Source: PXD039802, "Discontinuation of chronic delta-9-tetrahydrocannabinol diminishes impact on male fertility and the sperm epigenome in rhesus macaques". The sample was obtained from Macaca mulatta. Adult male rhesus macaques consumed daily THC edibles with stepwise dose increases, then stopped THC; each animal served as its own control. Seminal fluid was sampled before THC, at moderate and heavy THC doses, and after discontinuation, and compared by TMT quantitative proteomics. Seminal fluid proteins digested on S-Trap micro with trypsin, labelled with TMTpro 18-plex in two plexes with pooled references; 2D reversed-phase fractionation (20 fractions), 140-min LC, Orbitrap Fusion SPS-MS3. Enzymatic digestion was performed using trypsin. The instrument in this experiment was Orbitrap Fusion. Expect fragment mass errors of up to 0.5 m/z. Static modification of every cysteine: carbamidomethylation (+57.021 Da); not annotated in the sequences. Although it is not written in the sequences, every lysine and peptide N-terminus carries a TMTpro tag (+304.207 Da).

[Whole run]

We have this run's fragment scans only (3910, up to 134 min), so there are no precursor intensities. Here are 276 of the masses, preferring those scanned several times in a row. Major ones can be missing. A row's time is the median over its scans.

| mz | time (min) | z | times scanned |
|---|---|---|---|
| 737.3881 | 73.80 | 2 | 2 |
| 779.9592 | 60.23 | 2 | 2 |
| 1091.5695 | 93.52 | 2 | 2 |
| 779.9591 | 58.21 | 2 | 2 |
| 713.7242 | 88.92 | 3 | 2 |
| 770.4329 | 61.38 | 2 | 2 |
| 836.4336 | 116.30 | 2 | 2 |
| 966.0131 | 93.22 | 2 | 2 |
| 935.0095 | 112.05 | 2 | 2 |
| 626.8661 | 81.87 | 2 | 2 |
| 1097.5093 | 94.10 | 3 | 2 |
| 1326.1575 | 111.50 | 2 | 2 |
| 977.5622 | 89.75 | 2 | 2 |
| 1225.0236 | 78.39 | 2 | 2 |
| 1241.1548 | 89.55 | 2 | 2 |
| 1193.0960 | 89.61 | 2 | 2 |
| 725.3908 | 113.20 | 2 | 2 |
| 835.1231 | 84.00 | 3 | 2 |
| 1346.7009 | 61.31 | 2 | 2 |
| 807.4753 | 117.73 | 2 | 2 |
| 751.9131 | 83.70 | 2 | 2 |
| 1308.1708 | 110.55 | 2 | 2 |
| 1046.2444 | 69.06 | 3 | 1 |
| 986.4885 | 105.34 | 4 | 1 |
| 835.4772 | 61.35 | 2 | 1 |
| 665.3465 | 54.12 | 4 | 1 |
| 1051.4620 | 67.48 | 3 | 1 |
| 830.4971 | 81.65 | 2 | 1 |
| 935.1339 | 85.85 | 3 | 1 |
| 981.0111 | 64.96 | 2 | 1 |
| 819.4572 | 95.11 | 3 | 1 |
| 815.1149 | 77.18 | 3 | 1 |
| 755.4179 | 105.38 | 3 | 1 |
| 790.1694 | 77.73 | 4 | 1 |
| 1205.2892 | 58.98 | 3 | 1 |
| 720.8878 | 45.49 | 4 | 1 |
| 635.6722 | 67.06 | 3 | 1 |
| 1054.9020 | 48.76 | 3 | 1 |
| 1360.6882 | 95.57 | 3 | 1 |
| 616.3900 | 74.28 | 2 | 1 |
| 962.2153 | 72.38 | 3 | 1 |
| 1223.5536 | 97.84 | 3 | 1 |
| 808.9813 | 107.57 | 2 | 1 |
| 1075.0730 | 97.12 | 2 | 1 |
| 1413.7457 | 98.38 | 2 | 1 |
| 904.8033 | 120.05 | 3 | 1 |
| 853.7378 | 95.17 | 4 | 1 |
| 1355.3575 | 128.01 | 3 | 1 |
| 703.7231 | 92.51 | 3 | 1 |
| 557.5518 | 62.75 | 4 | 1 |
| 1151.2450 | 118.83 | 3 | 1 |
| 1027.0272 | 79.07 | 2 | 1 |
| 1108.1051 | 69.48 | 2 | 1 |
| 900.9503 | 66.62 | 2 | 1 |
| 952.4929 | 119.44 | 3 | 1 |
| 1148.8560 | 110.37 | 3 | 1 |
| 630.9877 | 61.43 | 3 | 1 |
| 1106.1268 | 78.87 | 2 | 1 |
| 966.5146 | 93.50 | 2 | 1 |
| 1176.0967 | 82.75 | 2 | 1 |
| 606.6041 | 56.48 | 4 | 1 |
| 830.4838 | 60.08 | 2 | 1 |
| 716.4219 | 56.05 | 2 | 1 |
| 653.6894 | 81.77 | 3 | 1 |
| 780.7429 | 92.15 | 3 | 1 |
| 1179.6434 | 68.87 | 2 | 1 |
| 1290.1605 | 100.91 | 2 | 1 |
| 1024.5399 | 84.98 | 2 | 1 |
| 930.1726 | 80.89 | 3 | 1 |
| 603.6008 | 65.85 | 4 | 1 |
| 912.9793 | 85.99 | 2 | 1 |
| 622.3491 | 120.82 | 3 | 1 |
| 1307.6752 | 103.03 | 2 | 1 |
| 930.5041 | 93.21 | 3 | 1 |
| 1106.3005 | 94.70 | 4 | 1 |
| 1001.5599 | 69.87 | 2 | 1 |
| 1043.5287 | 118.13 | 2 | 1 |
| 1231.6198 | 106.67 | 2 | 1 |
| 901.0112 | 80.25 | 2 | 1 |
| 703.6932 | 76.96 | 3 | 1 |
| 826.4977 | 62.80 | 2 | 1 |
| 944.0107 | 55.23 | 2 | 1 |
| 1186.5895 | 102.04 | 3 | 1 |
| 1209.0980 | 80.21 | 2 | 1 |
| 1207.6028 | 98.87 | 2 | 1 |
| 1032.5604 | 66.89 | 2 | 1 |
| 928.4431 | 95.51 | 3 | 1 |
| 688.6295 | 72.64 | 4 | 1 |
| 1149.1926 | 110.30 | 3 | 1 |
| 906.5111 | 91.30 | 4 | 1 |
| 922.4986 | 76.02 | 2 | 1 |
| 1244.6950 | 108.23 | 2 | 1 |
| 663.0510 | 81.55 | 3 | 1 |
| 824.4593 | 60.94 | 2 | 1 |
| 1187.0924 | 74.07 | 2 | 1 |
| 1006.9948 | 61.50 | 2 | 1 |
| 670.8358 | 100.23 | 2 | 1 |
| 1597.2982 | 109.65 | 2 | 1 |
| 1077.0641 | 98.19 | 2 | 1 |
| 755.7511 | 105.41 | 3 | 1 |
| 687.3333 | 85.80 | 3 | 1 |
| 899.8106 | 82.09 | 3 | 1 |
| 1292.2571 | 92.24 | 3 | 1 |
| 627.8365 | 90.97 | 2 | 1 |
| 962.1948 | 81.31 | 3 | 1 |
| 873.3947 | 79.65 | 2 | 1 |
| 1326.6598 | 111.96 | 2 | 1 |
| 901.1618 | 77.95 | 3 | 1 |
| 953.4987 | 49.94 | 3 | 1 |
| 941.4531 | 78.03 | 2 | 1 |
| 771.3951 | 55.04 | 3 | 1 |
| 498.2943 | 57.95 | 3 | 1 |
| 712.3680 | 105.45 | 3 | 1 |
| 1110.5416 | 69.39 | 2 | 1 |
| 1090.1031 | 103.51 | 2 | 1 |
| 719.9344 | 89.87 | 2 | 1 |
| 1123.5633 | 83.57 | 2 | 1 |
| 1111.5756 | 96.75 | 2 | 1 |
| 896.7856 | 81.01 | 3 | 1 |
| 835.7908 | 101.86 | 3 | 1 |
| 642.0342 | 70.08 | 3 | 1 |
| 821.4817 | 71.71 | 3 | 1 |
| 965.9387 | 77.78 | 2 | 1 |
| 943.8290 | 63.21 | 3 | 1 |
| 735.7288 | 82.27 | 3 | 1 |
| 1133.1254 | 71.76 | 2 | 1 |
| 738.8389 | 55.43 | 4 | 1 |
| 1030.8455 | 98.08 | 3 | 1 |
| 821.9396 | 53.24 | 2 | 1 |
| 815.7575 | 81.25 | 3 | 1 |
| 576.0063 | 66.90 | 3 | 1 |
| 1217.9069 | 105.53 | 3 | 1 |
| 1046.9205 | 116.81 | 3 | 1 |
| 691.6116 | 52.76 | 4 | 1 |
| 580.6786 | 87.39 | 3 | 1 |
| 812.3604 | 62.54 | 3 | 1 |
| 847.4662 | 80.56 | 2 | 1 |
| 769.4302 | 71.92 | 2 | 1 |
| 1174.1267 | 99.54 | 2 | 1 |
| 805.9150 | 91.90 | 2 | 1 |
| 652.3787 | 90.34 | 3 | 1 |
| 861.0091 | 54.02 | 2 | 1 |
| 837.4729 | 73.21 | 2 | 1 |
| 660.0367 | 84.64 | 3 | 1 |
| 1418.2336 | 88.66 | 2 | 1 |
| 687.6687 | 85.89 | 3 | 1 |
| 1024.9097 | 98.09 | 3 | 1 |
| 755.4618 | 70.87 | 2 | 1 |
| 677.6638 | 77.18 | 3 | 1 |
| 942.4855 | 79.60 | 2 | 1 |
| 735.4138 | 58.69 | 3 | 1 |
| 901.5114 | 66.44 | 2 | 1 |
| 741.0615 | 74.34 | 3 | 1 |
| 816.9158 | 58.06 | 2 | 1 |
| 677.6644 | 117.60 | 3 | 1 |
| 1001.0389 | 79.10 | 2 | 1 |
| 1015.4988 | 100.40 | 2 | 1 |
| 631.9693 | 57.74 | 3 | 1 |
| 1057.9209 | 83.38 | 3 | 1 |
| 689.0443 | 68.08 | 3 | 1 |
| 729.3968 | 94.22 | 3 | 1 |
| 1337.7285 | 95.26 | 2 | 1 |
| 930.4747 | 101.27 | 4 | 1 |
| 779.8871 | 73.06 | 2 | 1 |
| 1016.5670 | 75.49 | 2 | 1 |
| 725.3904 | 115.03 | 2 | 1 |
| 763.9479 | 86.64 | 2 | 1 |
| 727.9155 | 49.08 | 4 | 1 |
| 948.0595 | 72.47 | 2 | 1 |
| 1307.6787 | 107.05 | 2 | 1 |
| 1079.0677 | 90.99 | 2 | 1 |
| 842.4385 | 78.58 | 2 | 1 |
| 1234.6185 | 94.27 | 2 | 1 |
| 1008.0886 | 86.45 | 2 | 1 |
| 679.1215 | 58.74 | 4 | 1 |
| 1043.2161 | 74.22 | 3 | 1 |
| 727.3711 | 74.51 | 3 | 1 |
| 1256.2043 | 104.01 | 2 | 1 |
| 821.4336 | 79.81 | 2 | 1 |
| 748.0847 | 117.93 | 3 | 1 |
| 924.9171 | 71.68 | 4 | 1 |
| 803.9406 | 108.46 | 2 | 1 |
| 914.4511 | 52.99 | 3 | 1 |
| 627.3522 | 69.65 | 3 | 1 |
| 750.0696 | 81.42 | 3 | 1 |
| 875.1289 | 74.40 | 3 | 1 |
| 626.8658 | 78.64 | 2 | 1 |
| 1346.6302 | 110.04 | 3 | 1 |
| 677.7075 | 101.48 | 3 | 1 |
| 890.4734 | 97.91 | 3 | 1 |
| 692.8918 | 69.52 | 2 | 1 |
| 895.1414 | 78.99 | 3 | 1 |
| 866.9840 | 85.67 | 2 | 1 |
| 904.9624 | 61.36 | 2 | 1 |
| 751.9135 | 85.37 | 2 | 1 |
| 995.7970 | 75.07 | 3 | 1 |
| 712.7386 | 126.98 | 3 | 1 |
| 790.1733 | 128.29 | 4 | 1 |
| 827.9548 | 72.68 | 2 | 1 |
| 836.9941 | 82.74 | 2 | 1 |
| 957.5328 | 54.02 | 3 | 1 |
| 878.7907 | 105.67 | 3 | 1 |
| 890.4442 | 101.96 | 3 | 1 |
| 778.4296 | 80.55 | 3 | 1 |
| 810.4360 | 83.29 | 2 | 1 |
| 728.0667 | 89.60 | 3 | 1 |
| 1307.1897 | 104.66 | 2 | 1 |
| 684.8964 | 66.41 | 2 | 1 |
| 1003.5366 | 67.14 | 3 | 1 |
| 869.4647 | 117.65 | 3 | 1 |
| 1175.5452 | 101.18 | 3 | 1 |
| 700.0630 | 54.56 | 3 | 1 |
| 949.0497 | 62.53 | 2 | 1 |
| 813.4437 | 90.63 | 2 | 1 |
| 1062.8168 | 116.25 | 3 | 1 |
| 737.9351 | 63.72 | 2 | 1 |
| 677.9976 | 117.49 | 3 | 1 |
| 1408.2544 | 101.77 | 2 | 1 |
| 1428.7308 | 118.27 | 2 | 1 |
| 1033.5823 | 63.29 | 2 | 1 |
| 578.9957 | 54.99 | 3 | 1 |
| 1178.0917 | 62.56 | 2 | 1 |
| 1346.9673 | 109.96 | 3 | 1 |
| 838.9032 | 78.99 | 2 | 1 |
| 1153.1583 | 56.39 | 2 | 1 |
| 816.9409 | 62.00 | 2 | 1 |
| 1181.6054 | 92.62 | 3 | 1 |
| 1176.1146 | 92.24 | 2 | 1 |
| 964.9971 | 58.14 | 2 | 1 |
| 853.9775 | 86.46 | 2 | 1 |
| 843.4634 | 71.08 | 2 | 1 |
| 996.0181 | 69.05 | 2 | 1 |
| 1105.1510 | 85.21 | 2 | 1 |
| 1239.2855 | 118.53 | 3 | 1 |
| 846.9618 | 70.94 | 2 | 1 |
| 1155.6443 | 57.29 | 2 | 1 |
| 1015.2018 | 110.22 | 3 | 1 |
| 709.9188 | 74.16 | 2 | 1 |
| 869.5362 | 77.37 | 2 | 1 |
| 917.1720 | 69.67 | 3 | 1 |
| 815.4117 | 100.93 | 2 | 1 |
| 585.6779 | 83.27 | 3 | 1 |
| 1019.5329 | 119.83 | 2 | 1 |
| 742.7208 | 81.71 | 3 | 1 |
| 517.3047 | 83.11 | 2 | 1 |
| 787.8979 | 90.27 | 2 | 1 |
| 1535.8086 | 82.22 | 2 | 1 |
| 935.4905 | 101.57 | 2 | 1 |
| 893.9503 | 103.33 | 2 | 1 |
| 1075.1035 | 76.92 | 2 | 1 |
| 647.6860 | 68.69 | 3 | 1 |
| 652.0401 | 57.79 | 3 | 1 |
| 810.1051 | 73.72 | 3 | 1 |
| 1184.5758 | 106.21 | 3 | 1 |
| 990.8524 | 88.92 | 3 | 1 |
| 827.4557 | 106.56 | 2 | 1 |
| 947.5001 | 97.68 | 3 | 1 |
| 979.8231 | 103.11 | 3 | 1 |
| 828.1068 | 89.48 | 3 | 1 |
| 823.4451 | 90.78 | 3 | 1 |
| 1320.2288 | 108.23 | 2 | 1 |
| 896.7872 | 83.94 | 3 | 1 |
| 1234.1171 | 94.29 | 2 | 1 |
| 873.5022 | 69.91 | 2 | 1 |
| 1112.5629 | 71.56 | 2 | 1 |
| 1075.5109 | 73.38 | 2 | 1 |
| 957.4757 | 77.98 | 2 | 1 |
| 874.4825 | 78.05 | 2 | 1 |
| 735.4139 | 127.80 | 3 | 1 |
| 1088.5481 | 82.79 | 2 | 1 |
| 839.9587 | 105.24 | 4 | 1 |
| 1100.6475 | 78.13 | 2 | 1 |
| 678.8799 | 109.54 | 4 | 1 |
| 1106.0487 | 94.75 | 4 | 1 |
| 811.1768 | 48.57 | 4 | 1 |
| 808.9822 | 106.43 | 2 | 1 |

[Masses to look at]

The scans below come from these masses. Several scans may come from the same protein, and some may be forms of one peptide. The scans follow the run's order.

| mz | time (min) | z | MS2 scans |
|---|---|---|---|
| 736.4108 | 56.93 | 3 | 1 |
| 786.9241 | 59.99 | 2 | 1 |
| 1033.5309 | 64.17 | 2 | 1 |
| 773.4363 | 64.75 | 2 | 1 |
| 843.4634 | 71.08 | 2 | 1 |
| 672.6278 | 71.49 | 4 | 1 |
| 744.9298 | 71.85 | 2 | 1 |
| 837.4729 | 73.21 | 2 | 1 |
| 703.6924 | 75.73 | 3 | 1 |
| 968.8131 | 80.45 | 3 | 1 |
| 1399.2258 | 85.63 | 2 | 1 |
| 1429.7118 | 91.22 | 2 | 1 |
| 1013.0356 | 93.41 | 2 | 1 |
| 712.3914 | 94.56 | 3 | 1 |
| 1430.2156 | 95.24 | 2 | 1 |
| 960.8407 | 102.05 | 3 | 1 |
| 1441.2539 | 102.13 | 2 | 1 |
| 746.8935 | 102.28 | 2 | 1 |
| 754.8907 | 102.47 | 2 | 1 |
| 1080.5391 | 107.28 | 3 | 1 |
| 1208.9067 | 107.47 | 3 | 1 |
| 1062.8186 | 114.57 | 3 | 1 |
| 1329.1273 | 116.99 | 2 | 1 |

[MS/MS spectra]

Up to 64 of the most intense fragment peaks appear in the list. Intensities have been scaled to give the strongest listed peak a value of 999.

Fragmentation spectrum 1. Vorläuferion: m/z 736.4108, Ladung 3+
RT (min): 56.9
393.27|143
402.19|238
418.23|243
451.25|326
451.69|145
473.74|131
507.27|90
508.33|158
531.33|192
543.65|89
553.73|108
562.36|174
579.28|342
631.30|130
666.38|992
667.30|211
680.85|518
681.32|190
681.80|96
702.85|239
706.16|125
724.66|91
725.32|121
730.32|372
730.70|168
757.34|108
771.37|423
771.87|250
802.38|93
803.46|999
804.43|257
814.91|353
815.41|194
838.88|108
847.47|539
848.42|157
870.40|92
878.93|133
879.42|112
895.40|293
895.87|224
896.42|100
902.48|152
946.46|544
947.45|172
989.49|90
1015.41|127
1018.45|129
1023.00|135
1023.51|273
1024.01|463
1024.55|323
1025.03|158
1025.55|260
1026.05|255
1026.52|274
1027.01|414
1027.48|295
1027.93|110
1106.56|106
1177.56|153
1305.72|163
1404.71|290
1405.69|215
ID: IISNDVCAQVHSQK [99%]
Marked peaks: 402.19 (y4++); 418.23 (b1); 451.25 (y1); 451.69 (y5++); 531.33 (b2); 553.73 (b7++); 579.28 (y2); 631.30 (y8++); 666.38 (y3); 667.30 (y3 13C); 680.85 (y9++); 702.85 (b10++); 730.32 (precursor-H2O+++); 771.37 (b11++); 803.46 (y4); 804.43 (y4 13C); 814.91 (b12++); 838.88 (y12++); 847.47 (b5); 848.42 (b5 13C); 878.93 (b13++); 895.40 (y13++); 902.48 (y5); 946.46 (b6); 947.45 (b6 13C); 1106.56 (b7); 1177.56 (b8); 1305.72 (b9); 1404.71 (b10); 1405.69 (b10 13C)

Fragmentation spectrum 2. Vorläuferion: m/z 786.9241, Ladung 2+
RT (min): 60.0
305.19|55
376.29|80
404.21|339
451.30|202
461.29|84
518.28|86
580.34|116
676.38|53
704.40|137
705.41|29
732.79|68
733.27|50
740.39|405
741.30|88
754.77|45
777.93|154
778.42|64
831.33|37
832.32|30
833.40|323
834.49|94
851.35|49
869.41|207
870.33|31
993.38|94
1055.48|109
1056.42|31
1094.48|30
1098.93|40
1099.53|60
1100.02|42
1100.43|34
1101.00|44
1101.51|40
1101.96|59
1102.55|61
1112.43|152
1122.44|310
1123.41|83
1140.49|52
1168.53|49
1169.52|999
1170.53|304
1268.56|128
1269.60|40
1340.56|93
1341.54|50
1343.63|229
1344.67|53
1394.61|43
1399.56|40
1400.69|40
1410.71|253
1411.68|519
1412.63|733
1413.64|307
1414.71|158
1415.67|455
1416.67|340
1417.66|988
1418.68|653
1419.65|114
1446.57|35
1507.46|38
ID: VGGWECEK [99%]
Marked peaks: 376.29 (a1); 404.21 (b1); 451.30 (y1); 461.29 (b2); 518.28 (b3); 580.34 (y2); 676.38 (a4); 704.40 (b4); 705.41 (b4 13C); 740.39 (y3); 741.30 (y3 13C); 777.93 (precursor-H2O++); 833.40 (b5); 834.49 (b5 13C); 851.35 (y4-H2O); 869.41 (y4); 870.33 (y4 13C); 993.38 (b6); 1055.48 (y5); 1056.42 (y5 13C); 1112.43 (y6); 1122.44 (b7); 1123.41 (b7 13C); 1169.52 (y7); 1170.53 (y7 13C)

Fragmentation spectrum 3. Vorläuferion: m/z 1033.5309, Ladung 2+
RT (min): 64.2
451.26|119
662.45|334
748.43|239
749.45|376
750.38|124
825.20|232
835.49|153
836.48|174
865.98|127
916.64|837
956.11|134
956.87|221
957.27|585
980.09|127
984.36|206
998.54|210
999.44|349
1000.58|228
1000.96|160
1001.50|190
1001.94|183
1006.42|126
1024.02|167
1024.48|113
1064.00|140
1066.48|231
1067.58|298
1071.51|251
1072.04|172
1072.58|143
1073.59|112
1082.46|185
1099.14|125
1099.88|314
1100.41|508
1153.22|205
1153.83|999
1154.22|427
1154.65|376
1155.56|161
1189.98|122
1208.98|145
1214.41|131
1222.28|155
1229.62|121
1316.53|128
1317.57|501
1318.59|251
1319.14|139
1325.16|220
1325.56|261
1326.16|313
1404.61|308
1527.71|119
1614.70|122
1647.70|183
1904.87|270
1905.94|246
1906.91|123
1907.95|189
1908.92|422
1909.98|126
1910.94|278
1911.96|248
ID: YVCQEGFESPGGK [90%]
Marked peaks: 451.26 (y1); 662.45 (y4); 749.45 (y5); 750.38 (y5 13C); 984.36 (b5); 1082.46 (y8); 1317.57 (b8); 1318.59 (b8 13C); 1404.61 (b9)

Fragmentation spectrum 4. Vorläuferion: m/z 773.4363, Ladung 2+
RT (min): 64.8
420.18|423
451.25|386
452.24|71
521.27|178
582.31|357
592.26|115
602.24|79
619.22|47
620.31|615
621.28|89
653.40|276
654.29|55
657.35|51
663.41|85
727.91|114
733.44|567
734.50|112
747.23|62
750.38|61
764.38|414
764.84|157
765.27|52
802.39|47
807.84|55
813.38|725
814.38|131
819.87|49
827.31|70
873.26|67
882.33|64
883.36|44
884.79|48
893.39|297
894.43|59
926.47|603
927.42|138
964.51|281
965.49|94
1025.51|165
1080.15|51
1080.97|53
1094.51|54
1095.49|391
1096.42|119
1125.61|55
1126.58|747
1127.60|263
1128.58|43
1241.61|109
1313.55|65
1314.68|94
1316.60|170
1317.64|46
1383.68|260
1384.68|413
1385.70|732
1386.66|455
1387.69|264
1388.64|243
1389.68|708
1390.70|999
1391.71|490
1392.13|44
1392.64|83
ID: DTVICAMK [99%]
Marked peaks: 420.18 (b1); 451.25 (y1); 452.24 (y1 13C); 521.27 (b2); 582.31 (y2); 592.26 (a3); 602.24 (b3-H2O); 620.31 (b3); 621.28 (b3 13C); 653.40 (y3); 654.29 (y3 13C); 733.44 (b4); 734.50 (b4 13C); 764.38 (precursor-H2O++); 813.38 (y4); 814.38 (y4 13C); 893.39 (b5); 894.43 (b5 13C); 926.47 (y5); 927.42 (y5 13C); 964.51 (b6); 965.49 (b6 13C); 1025.51 (y6); 1095.49 (b7); 1096.42 (b7 13C); 1126.58 (y7); 1127.60 (y7 13C)

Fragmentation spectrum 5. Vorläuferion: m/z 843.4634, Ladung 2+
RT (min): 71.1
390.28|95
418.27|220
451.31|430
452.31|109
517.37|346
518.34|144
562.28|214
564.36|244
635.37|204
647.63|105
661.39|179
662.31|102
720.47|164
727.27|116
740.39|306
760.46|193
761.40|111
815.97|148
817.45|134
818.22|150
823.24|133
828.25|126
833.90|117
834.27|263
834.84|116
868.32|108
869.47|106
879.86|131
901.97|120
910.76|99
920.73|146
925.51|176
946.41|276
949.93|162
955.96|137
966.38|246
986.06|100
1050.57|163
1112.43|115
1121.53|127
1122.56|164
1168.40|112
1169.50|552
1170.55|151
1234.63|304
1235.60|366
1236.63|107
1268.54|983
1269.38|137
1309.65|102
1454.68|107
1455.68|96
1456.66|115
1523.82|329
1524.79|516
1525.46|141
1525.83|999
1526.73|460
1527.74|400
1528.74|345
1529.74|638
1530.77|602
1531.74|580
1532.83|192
Compared with scan 2, this peptide measures about 113.08 Da heavier. Recurring here: that scan's y1, y3, y4, y6 and y7. Moved by the same mass: that scan's b1 to 517.37 (b2 here), b4 to 817.45 (b5 here), b5 to 946.41 (b6 here), b7 to 1235.60 (b8 here).
ID: IVGGWECEK [99%]
Marked peaks: 390.28 (a1); 418.27 (b1); 451.31 (y1); 452.31 (y1 13C); 517.37 (b2); 518.34 (b2 13C); 740.39 (y3); 817.45 (b5); 869.47 (y4); 946.41 (b6); 1112.43 (y6); 1169.50 (y7); 1170.55 (y7 13C); 1235.60 (b8); 1236.63 (b8 13C); 1268.54 (y8); 1269.38 (y8 13C)

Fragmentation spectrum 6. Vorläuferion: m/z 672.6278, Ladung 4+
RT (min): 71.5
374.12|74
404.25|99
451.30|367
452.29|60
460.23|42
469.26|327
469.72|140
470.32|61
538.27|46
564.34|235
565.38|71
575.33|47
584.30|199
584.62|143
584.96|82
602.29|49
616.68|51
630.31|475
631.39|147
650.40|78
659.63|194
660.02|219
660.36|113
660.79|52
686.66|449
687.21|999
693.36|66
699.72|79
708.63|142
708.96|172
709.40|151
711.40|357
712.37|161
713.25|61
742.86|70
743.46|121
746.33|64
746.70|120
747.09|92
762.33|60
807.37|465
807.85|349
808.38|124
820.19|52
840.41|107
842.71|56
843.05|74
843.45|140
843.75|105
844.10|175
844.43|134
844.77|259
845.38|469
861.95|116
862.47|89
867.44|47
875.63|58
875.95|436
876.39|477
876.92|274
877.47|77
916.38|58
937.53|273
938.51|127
ID: VPEARPNSMVVEHPEFLK [99%]
Marked peaks: 404.25 (b1); 451.30 (y1); 452.29 (y1 13C); 469.26 (y5++); 564.34 (y2); 565.38 (y2 13C); 630.31 (b3); 631.39 (b3 13C); 686.66 (y15+++); 708.96 (b16+++); 711.40 (y3); 712.37 (y3 13C); 742.86 (b11++); 807.37 (b12++); 840.41 (y4 or b5-NH3); 876.39 (b13++); 937.53 (y5); 938.51 (y5 13C)

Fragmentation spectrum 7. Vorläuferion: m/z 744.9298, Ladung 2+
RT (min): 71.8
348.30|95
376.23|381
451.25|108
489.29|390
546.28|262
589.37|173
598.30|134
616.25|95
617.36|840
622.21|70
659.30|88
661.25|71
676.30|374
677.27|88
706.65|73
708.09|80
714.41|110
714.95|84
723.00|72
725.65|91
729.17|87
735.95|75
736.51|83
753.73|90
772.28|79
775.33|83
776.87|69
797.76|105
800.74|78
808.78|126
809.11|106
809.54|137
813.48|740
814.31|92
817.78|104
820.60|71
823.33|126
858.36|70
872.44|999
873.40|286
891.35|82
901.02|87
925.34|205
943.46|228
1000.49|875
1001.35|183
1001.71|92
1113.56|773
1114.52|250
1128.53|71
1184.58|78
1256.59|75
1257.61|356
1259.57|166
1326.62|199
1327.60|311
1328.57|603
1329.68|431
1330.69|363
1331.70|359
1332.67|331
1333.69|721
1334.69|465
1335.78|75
ID: ALGAPVPAFEGR [99%]
Marked peaks: 348.30 (a1); 376.23 (b1); 489.29 (b2); 546.28 (b3); 589.37 (a4); 617.36 (b4); 659.30 (y6-NH3); 676.30 (y6); 677.27 (y6 13C); 714.41 (b5); 735.95 (precursor-H2O++); 775.33 (y7); 813.48 (b6); 814.31 (b6 13C); 872.44 (y8); 873.40 (y8 13C); 943.46 (y9); 1000.49 (y10); 1001.35 (y10 13C); 1113.56 (y11); 1114.52 (y11 13C); 1128.53 (b9); 1257.61 (b10)

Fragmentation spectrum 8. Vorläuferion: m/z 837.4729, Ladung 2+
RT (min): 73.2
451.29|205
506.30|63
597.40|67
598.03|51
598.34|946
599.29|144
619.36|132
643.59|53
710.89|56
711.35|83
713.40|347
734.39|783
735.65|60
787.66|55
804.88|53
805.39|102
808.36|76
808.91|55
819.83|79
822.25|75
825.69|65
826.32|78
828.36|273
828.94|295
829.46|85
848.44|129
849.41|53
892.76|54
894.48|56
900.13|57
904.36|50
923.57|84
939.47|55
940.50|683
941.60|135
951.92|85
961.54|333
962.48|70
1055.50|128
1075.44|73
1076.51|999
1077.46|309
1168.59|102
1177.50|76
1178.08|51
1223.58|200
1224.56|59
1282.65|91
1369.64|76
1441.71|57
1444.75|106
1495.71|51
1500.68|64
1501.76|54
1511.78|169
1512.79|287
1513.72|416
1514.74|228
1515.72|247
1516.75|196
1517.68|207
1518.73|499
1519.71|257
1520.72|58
ID: SNLDNIDFK [99%]
Marked peaks: 451.29 (y1); 506.30 (b2); 598.34 (y2); 599.29 (y2 13C); 619.36 (b3); 713.40 (y3); 734.39 (b4); 808.36 (y4-H2O); 826.32 (y4); 828.36 (precursor-H2O++); 848.44 (b5); 849.41 (b5 13C); 923.57 (y5-NH3); 940.50 (y5); 941.60 (y5 13C); 961.54 (b6); 962.48 (b6 13C); 1055.50 (y6); 1076.51 (b7); 1077.46 (b7 13C); 1168.59 (y7); 1223.58 (b8); 1224.56 (b8 13C); 1282.65 (y8)

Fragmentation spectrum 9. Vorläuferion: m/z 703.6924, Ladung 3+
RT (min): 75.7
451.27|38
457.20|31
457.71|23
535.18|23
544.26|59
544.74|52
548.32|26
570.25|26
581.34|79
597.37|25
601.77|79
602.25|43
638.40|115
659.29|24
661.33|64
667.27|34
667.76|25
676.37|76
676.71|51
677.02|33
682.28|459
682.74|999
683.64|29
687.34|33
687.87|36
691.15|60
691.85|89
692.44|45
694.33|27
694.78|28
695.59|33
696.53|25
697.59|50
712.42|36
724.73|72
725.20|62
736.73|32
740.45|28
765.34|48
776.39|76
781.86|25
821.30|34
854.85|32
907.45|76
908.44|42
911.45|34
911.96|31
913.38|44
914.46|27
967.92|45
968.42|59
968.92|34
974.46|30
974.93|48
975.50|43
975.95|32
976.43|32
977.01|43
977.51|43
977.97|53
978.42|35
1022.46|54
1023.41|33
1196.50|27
ID: YLGPGDDSSHDLM[Oxidation]LLR [99%]
Marked peaks: 544.26 (y9++); 548.32 (y4); 581.34 (b2); 601.77 (y10++); 638.40 (b3); 661.33 (y5); 667.27 (b10++); 687.87 (y12++); 776.39 (y6); 854.85 (b13++); 907.45 (b6); 908.44 (b6 13C); 913.38 (y7); 914.46 (y7 13C); 967.92 (b15++); 1022.46 (b7); 1023.41 (b7 13C); 1196.50 (b9)

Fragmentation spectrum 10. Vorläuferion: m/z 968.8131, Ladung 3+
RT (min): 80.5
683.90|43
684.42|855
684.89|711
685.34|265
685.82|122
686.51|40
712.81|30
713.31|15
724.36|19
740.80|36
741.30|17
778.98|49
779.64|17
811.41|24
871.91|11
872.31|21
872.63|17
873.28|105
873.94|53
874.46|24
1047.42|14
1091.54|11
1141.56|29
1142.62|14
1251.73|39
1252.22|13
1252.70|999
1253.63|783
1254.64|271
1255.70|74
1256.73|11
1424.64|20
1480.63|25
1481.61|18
ID: TCHFCLLEDPSVGCISGSEK [60%]
Marked peaks: 712.81 (y11++); 724.36 (y4); 740.80 (b9++); 811.41 (y5); 873.28 (b12-H2O++); 1141.56 (y8); 1142.62 (y8 13C); 1424.64 (y11); 1480.63 (b9); 1481.61 (b9 13C)

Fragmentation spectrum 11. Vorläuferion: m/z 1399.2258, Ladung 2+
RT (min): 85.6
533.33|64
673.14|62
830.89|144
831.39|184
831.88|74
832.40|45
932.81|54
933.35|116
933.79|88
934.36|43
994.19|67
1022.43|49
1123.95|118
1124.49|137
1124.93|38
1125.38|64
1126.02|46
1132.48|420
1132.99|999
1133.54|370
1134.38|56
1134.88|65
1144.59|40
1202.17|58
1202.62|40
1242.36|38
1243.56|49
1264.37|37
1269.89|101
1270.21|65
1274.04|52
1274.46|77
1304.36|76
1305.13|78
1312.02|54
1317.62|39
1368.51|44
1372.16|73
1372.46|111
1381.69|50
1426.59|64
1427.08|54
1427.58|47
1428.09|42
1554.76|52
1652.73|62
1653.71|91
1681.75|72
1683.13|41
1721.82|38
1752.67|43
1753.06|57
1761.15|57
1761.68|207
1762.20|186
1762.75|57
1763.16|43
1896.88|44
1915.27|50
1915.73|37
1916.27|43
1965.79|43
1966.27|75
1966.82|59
ID: no peptide assigned

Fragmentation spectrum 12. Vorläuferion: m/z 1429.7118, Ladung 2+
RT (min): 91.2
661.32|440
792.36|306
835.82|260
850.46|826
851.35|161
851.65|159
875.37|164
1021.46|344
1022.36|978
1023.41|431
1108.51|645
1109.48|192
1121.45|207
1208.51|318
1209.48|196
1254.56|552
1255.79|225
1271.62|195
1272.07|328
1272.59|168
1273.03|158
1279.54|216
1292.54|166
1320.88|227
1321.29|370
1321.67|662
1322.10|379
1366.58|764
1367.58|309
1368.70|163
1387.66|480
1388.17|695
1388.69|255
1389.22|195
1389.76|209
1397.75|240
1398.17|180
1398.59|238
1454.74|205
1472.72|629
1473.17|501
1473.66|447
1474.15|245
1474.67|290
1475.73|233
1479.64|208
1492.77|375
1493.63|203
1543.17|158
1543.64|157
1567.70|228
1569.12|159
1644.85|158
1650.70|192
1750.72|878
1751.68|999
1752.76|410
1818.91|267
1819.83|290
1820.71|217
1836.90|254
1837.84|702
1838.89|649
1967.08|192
ID: DIQMTQSPSSLSASVGDTVTITCR [99%]
Marked peaks: 661.32 (b3); 792.36 (b4); 850.46 (y7); 851.35 (y7 13C); 875.37 (b5-H2O); 1021.46 (b6); 1022.36 (y9); 1023.41 (y9 13C); 1108.51 (b7); 1109.48 (b7 13C); 1121.45 (y10); 1208.51 (y11); 1209.48 (y11 13C); 1279.54 (y12); 1292.54 (b9); 1366.58 (y13); 1367.58 (y13 13C); 1479.64 (y14); 1492.77 (b11); 1493.63 (b11 13C); 1650.70 (b13); 1750.72 (y17); 1751.68 (y17 13C); 1818.91 (b15-H2O); 1836.90 (b15); 1837.84 (y18); 1838.89 (y18 13C)

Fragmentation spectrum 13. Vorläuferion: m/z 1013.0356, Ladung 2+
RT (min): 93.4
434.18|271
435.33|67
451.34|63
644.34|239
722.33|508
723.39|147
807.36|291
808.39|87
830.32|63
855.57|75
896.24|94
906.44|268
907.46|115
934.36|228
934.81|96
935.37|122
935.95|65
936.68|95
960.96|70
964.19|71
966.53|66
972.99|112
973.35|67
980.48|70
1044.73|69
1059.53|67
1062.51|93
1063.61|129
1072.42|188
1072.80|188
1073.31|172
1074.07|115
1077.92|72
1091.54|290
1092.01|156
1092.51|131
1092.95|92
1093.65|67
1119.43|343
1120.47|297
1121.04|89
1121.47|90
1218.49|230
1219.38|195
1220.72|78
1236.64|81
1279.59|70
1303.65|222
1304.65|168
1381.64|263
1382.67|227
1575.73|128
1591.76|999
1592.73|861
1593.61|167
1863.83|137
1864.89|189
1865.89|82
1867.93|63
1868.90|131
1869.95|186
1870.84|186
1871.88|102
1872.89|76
ID: EPLYVGGAPDFSELAR [90%]
Marked peaks: 434.18 (b1); 435.33 (b1 13C); 644.34 (b3); 722.33 (y6); 723.39 (y6 13C); 807.36 (b4); 808.39 (b4 13C); 906.44 (b5); 907.46 (b5 13C); 934.36 (y8); 1062.51 (y10); 1091.54 (b8); 1119.43 (y11); 1120.47 (y11 13C); 1218.49 (y12); 1219.38 (y12 13C); 1303.65 (b10); 1304.65 (b10 13C); 1381.64 (y13); 1382.67 (y13 13C); 1591.76 (y15); 1592.73 (y15 13C)

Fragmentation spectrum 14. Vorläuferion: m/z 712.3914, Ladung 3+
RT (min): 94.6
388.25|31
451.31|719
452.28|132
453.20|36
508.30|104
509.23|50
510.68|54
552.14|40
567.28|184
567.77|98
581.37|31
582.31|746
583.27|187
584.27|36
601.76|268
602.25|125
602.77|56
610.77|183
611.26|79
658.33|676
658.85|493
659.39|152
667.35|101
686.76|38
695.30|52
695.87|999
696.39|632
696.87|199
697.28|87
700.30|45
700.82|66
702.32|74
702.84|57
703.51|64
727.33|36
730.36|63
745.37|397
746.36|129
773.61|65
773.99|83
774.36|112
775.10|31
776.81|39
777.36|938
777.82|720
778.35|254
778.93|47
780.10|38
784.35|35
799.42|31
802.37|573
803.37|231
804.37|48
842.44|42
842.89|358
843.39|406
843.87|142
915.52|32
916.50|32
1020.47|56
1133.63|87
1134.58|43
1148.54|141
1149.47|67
ID: TVEEAADLSLGYMK [99%]
Marked peaks: 451.31 (y1); 452.28 (y1 13C); 510.68 (b7++); 567.28 (b8++); 582.31 (y2); 583.27 (y2 13C); 601.76 (b9-H2O++); 610.77 (b9++); 658.33 (b10-H2O++); 667.35 (b10++); 695.87 (b11++); 727.33 (y3-H2O); 745.37 (y3); 746.36 (y3 13C); 777.36 (b12++); 784.35 (y4-H2O); 802.37 (y4); 803.37 (y4 13C); 843.39 (b13++); 915.52 (y5); 1020.47 (b7); 1133.63 (b8); 1134.58 (b8 13C)

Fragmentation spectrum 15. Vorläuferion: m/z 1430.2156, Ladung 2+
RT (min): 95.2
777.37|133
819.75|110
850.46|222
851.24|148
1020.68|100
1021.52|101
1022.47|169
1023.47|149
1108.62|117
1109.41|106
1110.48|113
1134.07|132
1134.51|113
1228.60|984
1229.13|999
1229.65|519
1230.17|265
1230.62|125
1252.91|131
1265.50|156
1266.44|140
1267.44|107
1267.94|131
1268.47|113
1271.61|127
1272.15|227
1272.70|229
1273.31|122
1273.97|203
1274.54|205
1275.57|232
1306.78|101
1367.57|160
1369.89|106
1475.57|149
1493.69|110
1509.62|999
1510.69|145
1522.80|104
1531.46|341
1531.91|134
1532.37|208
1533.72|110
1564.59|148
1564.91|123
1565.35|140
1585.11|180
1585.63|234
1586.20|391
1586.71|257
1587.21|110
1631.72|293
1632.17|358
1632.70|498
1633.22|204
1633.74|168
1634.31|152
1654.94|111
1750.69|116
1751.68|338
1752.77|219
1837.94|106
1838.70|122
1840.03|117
ID: unassigned

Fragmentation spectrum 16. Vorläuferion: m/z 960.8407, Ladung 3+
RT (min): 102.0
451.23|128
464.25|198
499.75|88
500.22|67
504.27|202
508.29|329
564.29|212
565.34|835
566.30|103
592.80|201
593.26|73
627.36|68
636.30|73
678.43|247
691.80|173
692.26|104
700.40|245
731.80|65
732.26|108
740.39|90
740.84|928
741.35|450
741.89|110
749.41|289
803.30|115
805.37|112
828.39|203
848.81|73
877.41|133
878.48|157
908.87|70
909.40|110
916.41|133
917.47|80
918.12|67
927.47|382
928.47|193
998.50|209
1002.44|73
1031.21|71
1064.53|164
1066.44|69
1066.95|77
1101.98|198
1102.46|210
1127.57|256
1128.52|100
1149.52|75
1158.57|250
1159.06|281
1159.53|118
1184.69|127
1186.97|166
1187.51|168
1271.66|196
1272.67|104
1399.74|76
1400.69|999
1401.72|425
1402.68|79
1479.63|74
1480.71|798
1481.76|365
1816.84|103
ID: AQPVQVAEGSEPDGFWEALGGK [99%]
Marked peaks: 451.23 (y1); 464.25 (b6++); 499.75 (b7++); 504.27 (b2); 508.29 (y2); 564.29 (b8++); 565.34 (y3); 566.30 (y3 13C); 592.80 (b9++); 636.30 (b10++); 678.43 (y4); 691.80 (b11-H2O++); 700.40 (b4); 731.80 (y11-H2O++); 740.39 (b12-H2O++); 740.84 (y11++); 749.41 (y5); 805.37 (y12++); 828.39 (b5); 848.81 (y13++); 877.41 (y14++); 878.48 (y6); 908.87 (b15++); 927.47 (b6); 928.47 (b6 13C); 998.50 (b7); 1002.44 (b16++); 1064.53 (y7); 1066.95 (b17++); 1102.46 (b18++); 1127.57 (b8); 1128.52 (b8 13C); 1149.52 (b19-H2O++); 1159.06 (b19++); 1184.69 (b9); 1187.51 (b20++); 1271.66 (b10); 1272.67 (b10 13C); 1400.69 (b11); 1401.72 (b11 13C); 1479.63 (b12-H2O); 1480.71 (y11); 1481.76 (y11 13C); 1816.84 (b15)

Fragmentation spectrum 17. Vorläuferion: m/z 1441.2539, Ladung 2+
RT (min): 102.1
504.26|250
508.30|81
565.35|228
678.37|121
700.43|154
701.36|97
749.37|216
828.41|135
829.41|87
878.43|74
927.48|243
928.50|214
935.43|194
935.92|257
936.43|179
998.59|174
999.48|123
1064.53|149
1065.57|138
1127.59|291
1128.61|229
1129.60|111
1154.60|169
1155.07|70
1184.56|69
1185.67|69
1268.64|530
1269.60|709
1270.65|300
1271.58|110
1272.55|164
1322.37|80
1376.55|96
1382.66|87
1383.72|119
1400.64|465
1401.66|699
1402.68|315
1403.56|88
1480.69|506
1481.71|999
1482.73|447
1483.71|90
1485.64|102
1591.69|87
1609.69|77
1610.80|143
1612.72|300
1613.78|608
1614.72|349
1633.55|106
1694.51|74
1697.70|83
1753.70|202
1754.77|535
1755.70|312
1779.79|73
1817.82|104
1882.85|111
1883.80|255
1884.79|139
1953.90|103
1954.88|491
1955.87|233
ID: AQPVQVAEGSEPDGFWEALGGK via the M+1 peak [65%]; AQPVQ[Deamidated]VAEGSEPDGFWEALGGK [10%]
Either deamidation, or the instrument picked a heavier isotope.
Marked peaks, assuming the first: 504.26 (b2); 508.30 (y2); 565.35 (y3); 678.37 (y4); 700.43 (b4); 749.37 (y5); 828.41 (b5); 829.41 (b5 13C); 878.43 (y6); 927.48 (b6); 998.59 (b7); 999.48 (b7 13C); 1064.53 (y7); 1127.59 (b8); 1128.61 (b8 13C); 1184.56 (b9); 1268.64 (y9); 1271.58 (b10); 1382.66 (b11-H2O); 1383.72 (y10); 1400.64 (b11); 1480.69 (y11); 1591.69 (y12-H2O); 1609.69 (y12); 1612.72 (b13); 1753.70 (y14); 1882.85 (y15); 1953.90 (y16)

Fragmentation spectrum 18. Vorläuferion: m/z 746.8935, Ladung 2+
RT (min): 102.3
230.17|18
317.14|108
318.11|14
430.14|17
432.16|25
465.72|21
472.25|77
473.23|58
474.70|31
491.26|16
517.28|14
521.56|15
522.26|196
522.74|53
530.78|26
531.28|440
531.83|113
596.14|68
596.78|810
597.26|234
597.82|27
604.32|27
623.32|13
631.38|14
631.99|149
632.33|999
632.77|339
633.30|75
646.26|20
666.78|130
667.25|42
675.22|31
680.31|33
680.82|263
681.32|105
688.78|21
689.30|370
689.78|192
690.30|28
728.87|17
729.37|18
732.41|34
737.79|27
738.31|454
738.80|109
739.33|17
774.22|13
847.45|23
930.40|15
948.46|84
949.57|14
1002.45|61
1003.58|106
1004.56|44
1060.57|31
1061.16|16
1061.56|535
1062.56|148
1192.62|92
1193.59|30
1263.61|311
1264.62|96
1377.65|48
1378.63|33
ID: WIQDTIMANP [99%]
Marked peaks: 230.17 (y2); 432.16 (y4); 604.32 (b2); 732.41 (b3); 738.31 (precursor-H2O++); 738.80 (precursor-NH3++); 847.45 (b4); 948.46 (b5); 949.57 (b5 13C); 1002.45 (y9); 1061.56 (b6); 1062.56 (b6 13C); 1192.62 (b7); 1193.59 (b7 13C); 1263.61 (b8); 1264.62 (b8 13C); 1377.65 (b9); 1378.63 (b9 13C)

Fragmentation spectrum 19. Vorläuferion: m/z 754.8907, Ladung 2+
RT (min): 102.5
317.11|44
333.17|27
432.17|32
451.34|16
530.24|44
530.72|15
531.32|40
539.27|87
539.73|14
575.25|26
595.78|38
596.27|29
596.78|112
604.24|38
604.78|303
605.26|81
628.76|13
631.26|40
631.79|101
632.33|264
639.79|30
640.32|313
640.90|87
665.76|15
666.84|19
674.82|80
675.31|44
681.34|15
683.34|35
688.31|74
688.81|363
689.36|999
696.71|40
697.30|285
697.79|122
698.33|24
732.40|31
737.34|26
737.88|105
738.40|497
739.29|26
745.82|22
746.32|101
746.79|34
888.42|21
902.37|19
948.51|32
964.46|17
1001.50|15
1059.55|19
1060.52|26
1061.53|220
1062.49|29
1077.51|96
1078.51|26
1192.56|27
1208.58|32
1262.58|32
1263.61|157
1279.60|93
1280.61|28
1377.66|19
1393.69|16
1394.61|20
Compared with scan 18, the neutral mass is about 15.99 Da heavier. The peaks in common include that scan's b2, b3, b5 and b6. Moved by the same mass: scan 18's b7 to 1208.58, b8 to 1279.60, b9 to 1393.69.
ID: WIQDTIM[Oxidation]ANP [90%]
Marked peaks: 604.24 (b2); 732.40 (b3); 745.82 (precursor-H2O++); 888.42 (y8-NH3); 948.51 (b5); 1061.53 (b6); 1062.49 (b6 13C); 1208.58 (b7); 1262.58 (b8-NH3); 1279.60 (b8); 1280.61 (b8 13C); 1393.69 (b9)

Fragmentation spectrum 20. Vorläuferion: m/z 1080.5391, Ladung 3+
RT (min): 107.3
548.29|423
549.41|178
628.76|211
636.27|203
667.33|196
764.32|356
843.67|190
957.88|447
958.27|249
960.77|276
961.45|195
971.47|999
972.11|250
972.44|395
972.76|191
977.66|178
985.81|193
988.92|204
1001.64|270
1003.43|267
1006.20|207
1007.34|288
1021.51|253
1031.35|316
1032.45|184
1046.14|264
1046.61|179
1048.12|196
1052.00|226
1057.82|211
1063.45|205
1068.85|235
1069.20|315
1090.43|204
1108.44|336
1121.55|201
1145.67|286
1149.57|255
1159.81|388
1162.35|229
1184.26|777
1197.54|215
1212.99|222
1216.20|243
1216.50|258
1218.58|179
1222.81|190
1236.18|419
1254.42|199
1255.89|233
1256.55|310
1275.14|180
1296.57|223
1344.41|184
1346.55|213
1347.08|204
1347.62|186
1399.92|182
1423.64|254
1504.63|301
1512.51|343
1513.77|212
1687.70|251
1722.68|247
ID: EGFFSVPEDTVSSCTALGTWESPK [85%]
Marked peaks: 548.29 (y2); 549.41 (y2 13C); 764.32 (y4); 843.67 (b13++); 971.47 (b6); 1090.43 (y7-H2O); 1108.44 (y7); 1145.67 (b19++); 1184.26 (y19++); 1197.54 (b8); 1346.55 (b22++); 1512.51 (b11)

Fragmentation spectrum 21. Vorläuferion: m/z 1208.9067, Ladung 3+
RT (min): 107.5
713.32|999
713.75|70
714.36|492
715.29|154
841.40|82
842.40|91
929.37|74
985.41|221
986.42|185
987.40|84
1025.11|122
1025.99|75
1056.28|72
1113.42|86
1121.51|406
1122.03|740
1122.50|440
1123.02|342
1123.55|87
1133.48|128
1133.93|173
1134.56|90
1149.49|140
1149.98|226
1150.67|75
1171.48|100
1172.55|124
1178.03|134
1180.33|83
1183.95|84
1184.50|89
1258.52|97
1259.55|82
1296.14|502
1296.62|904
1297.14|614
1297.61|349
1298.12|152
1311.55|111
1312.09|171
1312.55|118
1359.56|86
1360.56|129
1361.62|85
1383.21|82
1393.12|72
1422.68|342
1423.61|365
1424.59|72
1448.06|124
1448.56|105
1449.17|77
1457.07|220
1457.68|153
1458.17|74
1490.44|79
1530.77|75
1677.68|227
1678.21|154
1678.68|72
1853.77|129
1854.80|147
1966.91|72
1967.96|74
ID: STCSGDSGGPLVCDGVLQGITSWGSQ[Deamidated]PCALPR [40%]
Marked peaks: 713.32 (y6); 842.40 (y7); 929.37 (y8); 1056.28 (b8); 1113.42 (b9); 1133.48 (b20++); 1172.55 (y10); 1183.95 (b21++); 1360.56 (y12); 1361.62 (y12 13C); 1383.21 (b25-H2O++); 1422.68 (b12); 1423.61 (b12 13C); 1457.07 (b26++); 1530.77 (y14); 1677.68 (b30++); 1853.77 (b16); 1854.80 (b16 13C); 1966.91 (b17); 1967.96 (b17 13C)

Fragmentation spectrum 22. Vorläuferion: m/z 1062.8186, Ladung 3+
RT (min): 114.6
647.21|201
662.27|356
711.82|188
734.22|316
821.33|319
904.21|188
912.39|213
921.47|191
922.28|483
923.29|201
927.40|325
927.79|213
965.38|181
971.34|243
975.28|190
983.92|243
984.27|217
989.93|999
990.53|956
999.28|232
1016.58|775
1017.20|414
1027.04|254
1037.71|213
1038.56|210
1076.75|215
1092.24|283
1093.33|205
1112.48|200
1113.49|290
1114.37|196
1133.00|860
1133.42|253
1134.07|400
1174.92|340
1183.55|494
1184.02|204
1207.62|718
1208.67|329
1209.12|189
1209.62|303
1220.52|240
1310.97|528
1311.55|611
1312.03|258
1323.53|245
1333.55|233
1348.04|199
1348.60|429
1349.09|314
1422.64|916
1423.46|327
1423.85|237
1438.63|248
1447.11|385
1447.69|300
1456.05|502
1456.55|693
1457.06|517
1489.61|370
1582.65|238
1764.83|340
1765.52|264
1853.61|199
ID: STCSGDSGGPLVCDGVLQGITSWGSQPC [90%]
Marked peaks: 711.82 (b12++); 734.22 (y6); 821.33 (y7); 912.39 (b6); 922.28 (y8); 923.29 (y8 13C); 927.40 (b16++); 983.92 (b17++); 999.28 (b7); 1076.75 (b19++); 1092.24 (y10); 1093.33 (y10 13C); 1113.49 (b9); 1114.37 (b9 13C); 1133.00 (b20++); 1183.55 (b21++); 1220.52 (y11); 1323.53 (b11); 1333.55 (y12); 1348.60 (b24++); 1422.64 (b12); 1423.46 (b12 13C); 1447.11 (b26-H2O++); 1456.55 (b26++); 1489.61 (y14); 1582.65 (b13); 1764.83 (y16); 1853.61 (b16)

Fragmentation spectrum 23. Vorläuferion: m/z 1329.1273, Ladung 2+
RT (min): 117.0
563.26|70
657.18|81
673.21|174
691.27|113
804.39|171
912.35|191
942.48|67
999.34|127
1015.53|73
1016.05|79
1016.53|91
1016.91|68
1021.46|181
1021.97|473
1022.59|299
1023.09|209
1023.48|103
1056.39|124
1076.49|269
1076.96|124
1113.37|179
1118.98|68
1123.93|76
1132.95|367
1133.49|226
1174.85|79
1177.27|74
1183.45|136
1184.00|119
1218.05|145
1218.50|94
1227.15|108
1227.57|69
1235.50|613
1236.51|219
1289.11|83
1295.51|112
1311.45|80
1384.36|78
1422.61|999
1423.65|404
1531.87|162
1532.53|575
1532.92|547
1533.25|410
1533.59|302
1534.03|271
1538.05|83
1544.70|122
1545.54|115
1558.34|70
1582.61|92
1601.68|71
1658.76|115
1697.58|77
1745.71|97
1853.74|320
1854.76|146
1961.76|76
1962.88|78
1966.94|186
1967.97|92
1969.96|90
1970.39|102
Compared with scan 22, this peptide measures about 529.19 Da lighter. Recurring here: that scan's b6, b7, b9, b12, b13 and b16. Moved by the same mass: that scan's y10 to 563.26 (y5 here), y11 to 691.27 (y6 here), y12 to 804.39 (y7 here), y16 to 1235.50 (y11 here).
ID: STCSGDSGGPLVCDGVLQGITSW [90%]
Marked peaks: 563.26 (y5); 673.21 (y6-H2O); 691.27 (y6); 804.39 (y7); 912.35 (b6); 942.48 (y9-H2O); 999.34 (b7); 1056.39 (b8); 1113.37 (b9); 1218.50 (y11-NH3); 1235.50 (y11); 1236.51 (y11 13C); 1422.61 (b12); 1423.65 (b12 13C); 1544.70 (y14); 1545.54 (y14 13C); 1582.61 (b13); 1601.68 (y15); 1658.76 (y16); 1697.58 (b14); 1745.71 (y17); 1853.74 (b16); 1854.76 (b16 13C); 1966.94 (b17); 1967.97 (b17 13C)

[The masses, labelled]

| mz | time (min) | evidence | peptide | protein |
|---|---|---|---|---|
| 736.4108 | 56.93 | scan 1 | IISNDVCAQVHSQK | KLK3 |
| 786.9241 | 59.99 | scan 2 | VGGWECEK | KLK3 |
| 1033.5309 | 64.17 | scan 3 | YVCQEGFESPGGK | SUSD1 |
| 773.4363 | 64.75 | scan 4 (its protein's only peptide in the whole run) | DTVICAMK | Sperm acrosome membrane-associated protein 3 (G7NGU9) (rests on one peptide) |
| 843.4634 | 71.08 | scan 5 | IVGGWECEK | KLK3 |
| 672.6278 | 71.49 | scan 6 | VPEARPNSMVVEHPEFLK | GSN |
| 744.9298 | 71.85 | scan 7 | ALGAPVPAFEGR | AGRN |
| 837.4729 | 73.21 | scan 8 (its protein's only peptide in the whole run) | SNLDNIDFK | ADSL (rests on one peptide) |
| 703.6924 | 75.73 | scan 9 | YLGPGDDSSHDLM[Oxidation]LLR | KLK3 |
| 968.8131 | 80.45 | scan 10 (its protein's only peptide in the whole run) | TCHFCLLEDPSVGCISGSEK (uncertain) | CSNK2B, if the peptide is right (rests on one peptide) |
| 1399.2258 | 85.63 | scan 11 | no label | - |
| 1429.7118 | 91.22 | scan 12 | DIQMTQSPSSLSASVGDTVTITCR | a variant or close relative of IGKV1-25 |
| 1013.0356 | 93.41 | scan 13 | EPLYVGGAPDFSELAR | AGRN |
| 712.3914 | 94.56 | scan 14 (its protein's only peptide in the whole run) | TVEEAADLSLGYMK | ASRGL1 (rests on one peptide) |
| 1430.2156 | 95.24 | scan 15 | no label | - |
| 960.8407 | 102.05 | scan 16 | AQPVQVAEGSEPDGFWEALGGK | GSN |
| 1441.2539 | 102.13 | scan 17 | AQPVQVAEGSEPDGFWEALGGK via the M+1 peak (uncertain) | GSN, if the peptide is right |
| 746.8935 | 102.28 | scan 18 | WIQDTIMANP | KLK3 |
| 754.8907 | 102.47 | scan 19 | WIQDTIM[Oxidation]ANP | KLK3 |
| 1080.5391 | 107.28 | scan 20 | EGFFSVPEDTVSSCTALGTWESPK | SUSD1 |
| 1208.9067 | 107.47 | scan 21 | STCSGDSGGPLVCDGVLQGITSWGSQ[Deamidated]PCALPR (only a guess) | KLK3, if the peptide is right |
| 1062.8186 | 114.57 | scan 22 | STCSGDSGGPLVCDGVLQGITSWGSQPC | KLK3 |
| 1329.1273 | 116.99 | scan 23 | STCSGDSGGPLVCDGVLQGITSW | KLK3 |

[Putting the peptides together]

- Scans 1, 2, 5, 9, 18, 19, 22 and 23: 7 peptides of Prostate-specific antigen (KLK3, P33619). These scans cover residues 25-33, 110-125, 178-191, 207-234 and 252-261 of its 261 residues. Scan 21 may belong here too.
- Scans 3 and 20: 2 peptides of Sushi domain containing 1 (SUSD1, F7GWF2). These scans cover residues 208-231 and 264-276 of its 757 residues.
- Scans 6 and 16: 2 peptides of Gelsolin (GSN, F7HP21). These scans cover residues 71-88 and 654-675 of its 809 residues. Scan 17 may belong here too.
- Scans 7 and 13: 2 peptides of Agrin (AGRN, A0A1D5QLN8). These scans cover residues 1368-1379 and 1764-1779 of its 2067 residues.